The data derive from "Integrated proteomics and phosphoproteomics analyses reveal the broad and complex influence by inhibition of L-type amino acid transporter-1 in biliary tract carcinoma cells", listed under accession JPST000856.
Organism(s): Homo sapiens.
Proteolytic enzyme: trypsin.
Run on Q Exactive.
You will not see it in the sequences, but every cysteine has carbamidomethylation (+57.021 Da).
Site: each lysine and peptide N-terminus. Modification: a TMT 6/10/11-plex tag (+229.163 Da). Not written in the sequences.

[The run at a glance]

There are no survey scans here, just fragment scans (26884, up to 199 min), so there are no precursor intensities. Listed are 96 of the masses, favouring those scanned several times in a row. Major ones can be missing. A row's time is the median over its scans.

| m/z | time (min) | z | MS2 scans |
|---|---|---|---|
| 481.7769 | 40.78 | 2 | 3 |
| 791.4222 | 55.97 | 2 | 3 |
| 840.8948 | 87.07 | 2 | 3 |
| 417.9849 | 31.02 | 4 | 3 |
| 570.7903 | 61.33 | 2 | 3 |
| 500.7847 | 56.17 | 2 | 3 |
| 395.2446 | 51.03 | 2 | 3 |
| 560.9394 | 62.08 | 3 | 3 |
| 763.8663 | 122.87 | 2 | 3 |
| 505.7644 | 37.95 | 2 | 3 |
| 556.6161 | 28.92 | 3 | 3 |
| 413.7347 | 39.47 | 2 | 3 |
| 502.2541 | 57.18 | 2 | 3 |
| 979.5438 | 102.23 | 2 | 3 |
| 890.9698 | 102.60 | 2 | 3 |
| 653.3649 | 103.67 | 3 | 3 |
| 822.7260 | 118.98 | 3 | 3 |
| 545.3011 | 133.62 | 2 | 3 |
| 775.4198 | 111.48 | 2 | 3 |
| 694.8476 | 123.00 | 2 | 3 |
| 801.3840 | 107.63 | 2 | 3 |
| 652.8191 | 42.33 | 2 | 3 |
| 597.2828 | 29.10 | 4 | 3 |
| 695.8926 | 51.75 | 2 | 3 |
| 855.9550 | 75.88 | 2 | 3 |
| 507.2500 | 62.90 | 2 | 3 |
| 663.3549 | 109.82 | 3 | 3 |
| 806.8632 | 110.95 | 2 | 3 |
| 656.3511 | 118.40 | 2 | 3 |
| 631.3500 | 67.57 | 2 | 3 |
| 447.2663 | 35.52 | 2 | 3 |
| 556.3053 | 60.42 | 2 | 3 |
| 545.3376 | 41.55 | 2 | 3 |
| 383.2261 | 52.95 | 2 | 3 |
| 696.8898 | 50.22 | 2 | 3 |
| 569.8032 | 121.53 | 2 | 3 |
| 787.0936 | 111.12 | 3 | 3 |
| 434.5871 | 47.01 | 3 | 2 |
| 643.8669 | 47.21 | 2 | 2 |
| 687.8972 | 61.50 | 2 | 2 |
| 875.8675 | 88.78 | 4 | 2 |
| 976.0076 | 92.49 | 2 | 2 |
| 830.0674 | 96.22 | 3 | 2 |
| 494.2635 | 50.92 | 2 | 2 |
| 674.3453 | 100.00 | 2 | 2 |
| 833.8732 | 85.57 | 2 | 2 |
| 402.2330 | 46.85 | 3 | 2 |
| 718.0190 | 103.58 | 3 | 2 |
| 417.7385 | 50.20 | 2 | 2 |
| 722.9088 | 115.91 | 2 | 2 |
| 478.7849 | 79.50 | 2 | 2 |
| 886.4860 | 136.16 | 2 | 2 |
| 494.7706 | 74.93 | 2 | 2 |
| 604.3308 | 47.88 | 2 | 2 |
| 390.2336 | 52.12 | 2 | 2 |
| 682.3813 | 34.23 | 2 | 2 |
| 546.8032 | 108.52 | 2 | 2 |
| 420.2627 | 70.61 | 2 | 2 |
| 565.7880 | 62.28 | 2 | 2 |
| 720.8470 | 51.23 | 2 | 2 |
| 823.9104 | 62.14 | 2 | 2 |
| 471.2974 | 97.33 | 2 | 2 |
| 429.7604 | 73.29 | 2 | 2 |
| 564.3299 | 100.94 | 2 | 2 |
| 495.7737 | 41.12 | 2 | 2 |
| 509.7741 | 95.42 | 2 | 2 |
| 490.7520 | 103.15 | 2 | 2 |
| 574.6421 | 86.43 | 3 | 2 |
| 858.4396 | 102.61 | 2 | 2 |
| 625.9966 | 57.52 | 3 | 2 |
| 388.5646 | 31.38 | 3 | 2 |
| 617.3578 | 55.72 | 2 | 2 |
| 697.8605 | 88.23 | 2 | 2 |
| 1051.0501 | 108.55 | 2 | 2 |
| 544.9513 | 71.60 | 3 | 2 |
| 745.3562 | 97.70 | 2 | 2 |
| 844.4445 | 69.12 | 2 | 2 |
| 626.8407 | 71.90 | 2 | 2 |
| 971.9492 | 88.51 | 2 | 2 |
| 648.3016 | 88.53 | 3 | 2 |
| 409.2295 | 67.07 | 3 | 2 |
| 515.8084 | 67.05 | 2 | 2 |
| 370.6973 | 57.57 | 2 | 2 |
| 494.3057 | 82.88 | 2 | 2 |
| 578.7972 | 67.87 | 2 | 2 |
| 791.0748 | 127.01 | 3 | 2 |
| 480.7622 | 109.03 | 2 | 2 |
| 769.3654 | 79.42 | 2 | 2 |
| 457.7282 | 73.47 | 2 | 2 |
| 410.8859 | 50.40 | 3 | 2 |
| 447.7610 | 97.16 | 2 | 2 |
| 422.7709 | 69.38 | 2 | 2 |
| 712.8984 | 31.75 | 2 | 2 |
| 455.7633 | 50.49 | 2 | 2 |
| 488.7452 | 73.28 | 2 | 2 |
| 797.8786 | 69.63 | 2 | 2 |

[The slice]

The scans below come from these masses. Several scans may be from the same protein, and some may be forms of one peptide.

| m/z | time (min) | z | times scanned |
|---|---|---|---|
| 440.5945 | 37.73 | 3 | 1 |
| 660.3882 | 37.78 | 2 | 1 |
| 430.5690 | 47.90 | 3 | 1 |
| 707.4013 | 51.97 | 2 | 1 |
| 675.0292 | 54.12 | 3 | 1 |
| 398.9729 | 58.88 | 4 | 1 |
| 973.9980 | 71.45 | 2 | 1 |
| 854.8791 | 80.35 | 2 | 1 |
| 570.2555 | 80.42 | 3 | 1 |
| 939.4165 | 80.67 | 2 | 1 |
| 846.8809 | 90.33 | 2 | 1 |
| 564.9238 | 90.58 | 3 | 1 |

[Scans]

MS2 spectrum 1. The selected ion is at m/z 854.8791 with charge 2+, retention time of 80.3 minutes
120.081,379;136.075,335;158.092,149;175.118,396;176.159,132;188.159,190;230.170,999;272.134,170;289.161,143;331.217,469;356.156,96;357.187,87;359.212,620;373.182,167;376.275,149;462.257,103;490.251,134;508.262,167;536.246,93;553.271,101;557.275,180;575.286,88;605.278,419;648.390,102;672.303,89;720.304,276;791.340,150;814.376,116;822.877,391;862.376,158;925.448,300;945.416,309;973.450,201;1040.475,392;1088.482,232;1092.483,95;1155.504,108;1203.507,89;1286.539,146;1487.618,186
Peptide: EMN[+0.9840]DAAM[+15.9949]FYTNR 0.99
From: Adenylyl cyclase-associated protein 1 (CAP1, Q01518)
Assignments: y1 175.118, y2 289.161, y4 553.271, b1 359.212, b2 490.251, b3 605.278, b4 720.304, b5 791.340, b6 862.376, y1-NH3 158.092, y2-NH3 272.134, y3-NH3 373.182, y4-NH3 536.246, y8-CH4SO 925.448, y9-CH4SO 1040.475, y10-CH4SO 1155.504, y11-CH4SO 1286.539, b7-CH4SO 945.416, b8-CH4SO 1092.483, a1 331.217, a2 462.257, precursor-CH4SO++ 822.877, imm(F) 120.081, imm(Y) 136.075, whole tag 230.170

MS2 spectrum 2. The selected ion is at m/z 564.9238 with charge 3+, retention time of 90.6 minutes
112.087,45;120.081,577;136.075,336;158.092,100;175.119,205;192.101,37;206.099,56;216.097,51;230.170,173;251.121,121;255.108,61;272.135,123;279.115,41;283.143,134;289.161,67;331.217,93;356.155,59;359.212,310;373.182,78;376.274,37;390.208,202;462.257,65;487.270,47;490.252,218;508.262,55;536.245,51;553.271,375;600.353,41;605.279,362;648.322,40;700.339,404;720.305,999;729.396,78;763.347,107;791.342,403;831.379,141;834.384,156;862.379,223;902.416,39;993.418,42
Against scan 1, this peptide measures about 15.99 Da lighter. Recurring here: scan 1's b2, b3, b4, b5, b6, y1, y2 and y4.
Peptide: EMN[+0.9840]DAAMFYTNR 0.99
From: Adenylyl cyclase-associated protein 1 (CAP1, Q01518)
Assignments: y1 175.119, y2 289.161, y3 390.208, y4 553.271, y5 700.339, y6 831.379, y7 902.416, b1 359.212, b2 490.252, b3 605.279, b4 720.305, b5 791.342, b6 862.379, b7 993.418, y1-NH3 158.092, y2-NH3 272.135, y3-NH3 373.182, y4-NH3 536.245, a1 331.217, a2 462.257, a5 763.347, a6 834.384, internal TN 216.097, internal MF-CO 251.121, internal MF 279.115, imm(R-NH3) 112.087, imm(F) 120.081, imm(Y) 136.075, whole tag 230.170

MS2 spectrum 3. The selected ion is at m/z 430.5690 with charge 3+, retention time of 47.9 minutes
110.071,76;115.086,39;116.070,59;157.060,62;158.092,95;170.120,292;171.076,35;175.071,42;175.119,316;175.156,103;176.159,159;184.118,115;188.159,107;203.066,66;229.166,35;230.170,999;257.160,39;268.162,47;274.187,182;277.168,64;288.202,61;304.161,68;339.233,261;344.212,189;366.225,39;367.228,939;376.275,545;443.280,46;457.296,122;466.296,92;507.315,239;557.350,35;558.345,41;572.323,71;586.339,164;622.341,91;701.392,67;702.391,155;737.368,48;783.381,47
Peptide: HVSDDMK 0.99
From: Adenylyl cyclase-associated protein 1 (CAP1, Q01518)
Assignments: y1 376.275, y2 507.315, y3 622.341, y4 737.368, b1 367.228, b1++ 184.118, b2 466.296, b3++ 277.168, b5 783.381, b3-H2O++ 268.162, a1 339.233, internal SD-CO 175.071, internal SD 203.066, imm(H) 110.071, whole tag 230.170

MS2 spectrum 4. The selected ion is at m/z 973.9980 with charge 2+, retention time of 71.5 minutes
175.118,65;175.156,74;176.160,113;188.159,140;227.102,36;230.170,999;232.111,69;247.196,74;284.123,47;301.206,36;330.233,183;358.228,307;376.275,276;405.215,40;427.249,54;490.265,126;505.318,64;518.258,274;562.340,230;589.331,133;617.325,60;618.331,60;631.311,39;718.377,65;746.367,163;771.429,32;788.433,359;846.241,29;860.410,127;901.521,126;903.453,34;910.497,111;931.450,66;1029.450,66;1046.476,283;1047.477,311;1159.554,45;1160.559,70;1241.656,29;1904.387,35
Peptide: QCVENADLPEGEK 0.99
From: 26S proteasome non-ATPase regulatory subunit 1 (PSMD1, Q99460)
Assignments: y1 376.275, y2 505.318, y3 562.340, y5 788.433, y6 901.521, b1 358.228, b2 518.258, b3 617.325, b4 746.367, b5 860.410, b6 931.450, b7 1046.476, b8 1159.554, b7-NH3 1029.450, a1 330.233, a2 490.265, a3 589.331, a4 718.377, a6 903.453, internal PE 227.102, internal PEG 284.123, whole tag 230.170, b7 13C 1047.477

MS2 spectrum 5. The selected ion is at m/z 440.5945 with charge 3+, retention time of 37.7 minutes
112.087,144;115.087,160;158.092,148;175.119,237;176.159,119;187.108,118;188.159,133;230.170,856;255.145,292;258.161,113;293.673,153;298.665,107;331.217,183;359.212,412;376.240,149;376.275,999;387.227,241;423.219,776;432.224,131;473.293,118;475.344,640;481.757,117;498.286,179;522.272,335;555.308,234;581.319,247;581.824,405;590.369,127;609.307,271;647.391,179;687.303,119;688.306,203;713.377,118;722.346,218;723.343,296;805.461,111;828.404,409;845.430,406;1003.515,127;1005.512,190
Peptide: ERGTGDVK 0.99
From: Ran-specific GTPase-activating protein (RANBP1, P43487)
Assignments: y1 376.275, y2 475.344, y3 590.369, y4 647.391, y6 805.461, b1 359.212, b2++ 258.161, b6 845.430, b6++ 423.219, b2-NH3 498.286, b3-NH3 555.308, b5-NH3 713.377, b6-NH3 828.404, a1 331.217, imm(R-NH3) 112.087, whole tag 230.170

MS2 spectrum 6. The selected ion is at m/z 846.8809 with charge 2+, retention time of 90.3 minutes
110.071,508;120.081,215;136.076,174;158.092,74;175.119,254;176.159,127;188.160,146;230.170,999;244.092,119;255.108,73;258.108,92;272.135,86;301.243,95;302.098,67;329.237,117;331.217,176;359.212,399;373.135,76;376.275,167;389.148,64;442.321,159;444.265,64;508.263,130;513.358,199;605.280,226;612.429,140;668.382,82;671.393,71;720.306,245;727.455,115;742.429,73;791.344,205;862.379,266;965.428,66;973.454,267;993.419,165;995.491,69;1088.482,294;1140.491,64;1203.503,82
Same neutral mass as scan 2, in a different charge state and at about the same time. Recurring here: scan 2's b1, b3, b4, b5, b6, b7 and y1.
Peptide: EMN[+0.9840]DAAMFYTNR 0.99
From: Adenylyl cyclase-associated protein 1 (CAP1, Q01518)
Assignments: y1 175.119, y8 973.454, y9 1088.482, y10 1203.503, b1 359.212, b3 605.280, b4 720.306, b5 791.344, b6 862.379, b7 993.419, b8 1140.491, y1-NH3 158.092, y2-NH3 272.135, a1 331.217, a7 965.428, internal DAA 258.108, internal N[+0.9840]DA 302.098, internal N[+0.9840]DAA 373.135, internal DAAM 389.148, imm(F) 120.081, imm(Y) 136.076, whole tag 230.170

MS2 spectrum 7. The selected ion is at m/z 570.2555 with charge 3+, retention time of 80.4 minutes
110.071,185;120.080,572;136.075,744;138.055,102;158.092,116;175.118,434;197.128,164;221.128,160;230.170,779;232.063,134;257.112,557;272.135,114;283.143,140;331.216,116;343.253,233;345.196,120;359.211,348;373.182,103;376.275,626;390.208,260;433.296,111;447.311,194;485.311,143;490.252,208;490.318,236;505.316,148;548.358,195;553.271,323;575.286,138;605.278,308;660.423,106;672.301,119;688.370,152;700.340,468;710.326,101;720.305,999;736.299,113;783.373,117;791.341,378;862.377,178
The same neutral mass as scan 1, in a different charge state and at about the same time. The peaks in common include that scan's b1, b2, b3, b4, b5, b6, y1 and y4.
Peptide: EMN[+0.9840]DAAM[+15.9949]FYTNR 0.99
From: Adenylyl cyclase-associated protein 1 (CAP1, Q01518)
Assignments: y1 175.118, y3 390.208, y4 553.271, y5 700.340, b1 359.211, b2 490.252, b3 605.278, b4 720.305, b5 791.341, b6 862.377, y1-NH3 158.092, y2-NH3 272.135, y3-NH3 373.182, y6-CH4SO 783.373, a1 331.216, imm(F) 120.080, imm(Y) 136.075, whole tag 230.170

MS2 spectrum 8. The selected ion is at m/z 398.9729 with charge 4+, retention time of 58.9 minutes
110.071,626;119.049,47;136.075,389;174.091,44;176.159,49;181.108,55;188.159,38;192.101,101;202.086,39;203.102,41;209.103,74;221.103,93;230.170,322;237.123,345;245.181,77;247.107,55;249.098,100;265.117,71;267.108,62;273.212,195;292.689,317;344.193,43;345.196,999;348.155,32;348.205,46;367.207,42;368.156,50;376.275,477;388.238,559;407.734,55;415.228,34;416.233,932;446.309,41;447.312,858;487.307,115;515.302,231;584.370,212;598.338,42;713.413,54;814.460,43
Peptide: DAVTYTEHAK 0.99
From: Histone H4 (H4C1, P62805)
Assignments: y1 376.275, y2 447.312, y3 584.370, y3++ 292.689, y4 713.413, y5 814.460, y5++ 407.734, b1 345.196, b2 416.233, b3 515.302, y4-H2O++ 348.205, b4-H2O 598.338, a2 388.238, a3 487.307, internal HA-CO 181.108, internal HA 209.103, internal TY-CO 237.123, internal TY-H2O 247.107, internal EH-H2O 249.098, internal TY 265.117, internal EH 267.108, internal TEH 368.156, imm(H) 110.071, imm(Y) 136.075, whole tag 230.170

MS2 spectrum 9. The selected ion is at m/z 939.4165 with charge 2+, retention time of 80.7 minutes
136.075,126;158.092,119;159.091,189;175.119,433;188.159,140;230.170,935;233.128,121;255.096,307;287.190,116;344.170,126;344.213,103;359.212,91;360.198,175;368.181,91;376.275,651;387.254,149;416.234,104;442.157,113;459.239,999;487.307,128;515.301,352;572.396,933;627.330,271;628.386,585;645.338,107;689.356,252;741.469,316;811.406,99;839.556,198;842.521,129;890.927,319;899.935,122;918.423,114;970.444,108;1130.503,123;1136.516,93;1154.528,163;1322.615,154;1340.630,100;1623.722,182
Peptide: GGDVSPS[+79.9663]PYSSSSWR 0.45 or GGDVSPSPYS[+79.9663]SSSWR 0.10 or GGDVSPSPYSS[+79.9663]SSWR 0.10 or GGDVS[+79.9663]PSPYSSSSWR 0.10
From: Cyclin-dependent kinase 13 (CDK13, Q14004), if the peptide is right
Assignments, taking the likeliest candidate: y1 175.119, b1 287.190, b2 344.213, b3 459.239, b5 645.338, y1-NH3 158.092, y2-NH3 344.170, b5-H2O 627.330, b7-H3PO4 811.406, imm(Y) 136.075, imm(W) 159.091, whole tag 230.170
Looks chimeric with: EGVILTNESAASTGQPDNDVTEGQR, 3+, precursor 939.79. Ions: y3 360.198, b2 416.234, b3 515.301, b4 628.386, y6 689.356, b5 741.469, b6 842.521, y8 918.423, y10 1130.503

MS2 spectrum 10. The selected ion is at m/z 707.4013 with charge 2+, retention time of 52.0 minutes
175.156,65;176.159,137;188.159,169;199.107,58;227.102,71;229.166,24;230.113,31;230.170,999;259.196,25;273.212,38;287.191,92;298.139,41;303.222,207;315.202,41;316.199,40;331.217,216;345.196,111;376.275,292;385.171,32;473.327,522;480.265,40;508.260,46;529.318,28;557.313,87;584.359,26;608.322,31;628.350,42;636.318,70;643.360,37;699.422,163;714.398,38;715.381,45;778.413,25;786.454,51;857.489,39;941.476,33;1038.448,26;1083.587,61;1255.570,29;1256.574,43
Peptide: TPEASPEPK 0.99
From: 26S proteasome non-ATPase regulatory subunit 1 (PSMD1, Q99460)
Assignments: y1 376.275, y2 473.327, y4 699.422, y5 786.454, y6 857.489, y8 1083.587, b1 331.217, b3 557.313, b4 628.350, b5 715.381, b7 941.476, y3-H2O 584.359, a1 303.222, a3 529.318, internal PE-CO 199.107, internal PE 227.102, internal PEA 298.139, internal PEAS 385.171, whole tag 230.170

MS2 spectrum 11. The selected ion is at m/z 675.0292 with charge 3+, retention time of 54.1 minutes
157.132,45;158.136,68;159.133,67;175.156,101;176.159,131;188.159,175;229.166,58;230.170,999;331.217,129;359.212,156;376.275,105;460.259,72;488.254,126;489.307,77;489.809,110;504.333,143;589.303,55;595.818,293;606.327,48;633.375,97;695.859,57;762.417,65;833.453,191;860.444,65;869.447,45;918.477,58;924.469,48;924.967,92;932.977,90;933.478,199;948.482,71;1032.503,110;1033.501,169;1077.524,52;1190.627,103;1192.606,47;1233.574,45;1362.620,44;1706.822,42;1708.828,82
Peptide: EETKEDAEEKQ 0.99
From: Ran-specific GTPase-activating protein (RANBP1, P43487)
Assignments: y2 504.333, y3 633.375, y4 762.417, y5 833.453, y6 948.482, y7 1077.524, b1 359.212, b2 488.254, b3 589.303, b6 1190.627, b6++ 595.818, b8++ 695.859, a1 331.217, a2 460.259, whole tag 230.170

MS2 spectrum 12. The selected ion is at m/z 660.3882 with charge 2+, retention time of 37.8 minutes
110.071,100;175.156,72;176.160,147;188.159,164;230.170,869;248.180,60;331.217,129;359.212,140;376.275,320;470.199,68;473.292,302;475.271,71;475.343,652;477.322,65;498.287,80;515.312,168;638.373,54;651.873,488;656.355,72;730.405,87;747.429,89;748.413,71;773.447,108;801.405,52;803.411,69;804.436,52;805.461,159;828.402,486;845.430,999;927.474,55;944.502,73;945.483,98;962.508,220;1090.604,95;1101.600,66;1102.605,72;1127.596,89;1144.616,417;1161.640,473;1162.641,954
Same neutral mass as scan 5, in a different charge state and at about the same time. The peaks in common include that scan's b1, b6, y1, y2 and y6.
Peptide: ERGTGDVK 0.95
From: Ran-specific GTPase-activating protein (RANBP1, P43487)
Assignments: y1 376.275, y2 475.343, y6 805.461, b1 359.212, b2 515.312, b5 730.405, b6 845.430, b7 944.502, b2-NH3 498.287, b4-NH3 656.355, b6-NH3 828.402, b7-NH3 927.474, a1 331.217, precursor-NH3++ 651.873, whole tag 230.170

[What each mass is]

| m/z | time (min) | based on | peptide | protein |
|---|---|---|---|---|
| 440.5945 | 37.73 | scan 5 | ERGTGDVK | RANBP1 |
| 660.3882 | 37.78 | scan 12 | ERGTGDVK | RANBP1 |
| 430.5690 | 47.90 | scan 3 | HVSDDMK | CAP1 |
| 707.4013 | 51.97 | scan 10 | TPEASPEPK | PSMD1 |
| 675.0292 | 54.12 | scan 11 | EETKEDAEEKQ | RANBP1 |
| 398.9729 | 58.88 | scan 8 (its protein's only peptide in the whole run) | DAVTYTEHAK | H4C1 (rests on one peptide) |
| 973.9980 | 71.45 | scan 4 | QCVENADLPEGEK | PSMD1 |
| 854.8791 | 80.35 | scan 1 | EMN[+0.9840]DAAM[+15.9949]FYTNR | CAP1 |
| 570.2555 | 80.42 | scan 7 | EMN[+0.9840]DAAM[+15.9949]FYTNR | CAP1 |
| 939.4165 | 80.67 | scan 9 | GGDVSPS[+79.9663]PYSSSSWR (only a guess) | CDK13, if the peptide is right |
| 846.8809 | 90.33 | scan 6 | EMN[+0.9840]DAAMFYTNR | CAP1 |
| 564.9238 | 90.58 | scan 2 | EMN[+0.9840]DAAMFYTNR | CAP1 |

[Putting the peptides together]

- Scans 1, 2, 3, 6 and 7: 2 peptides of Adenylyl cyclase-associated protein 1 (CAP1, Q01518). These scans cover residues 156-167 and 273-279 of its 475 residues.
- Scans 4 and 10: 2 peptides of 26S proteasome non-ATPase regulatory subunit 1 (PSMD1, Q99460). These scans cover residues 111-123 and 311-319 of its 953 residues.
- Scans 5, 11 and 12: 2 peptides of Ran-specific GTPase-activating protein (RANBP1, P43487). These scans cover residues 69-76 and 191-201 of its 201 residues.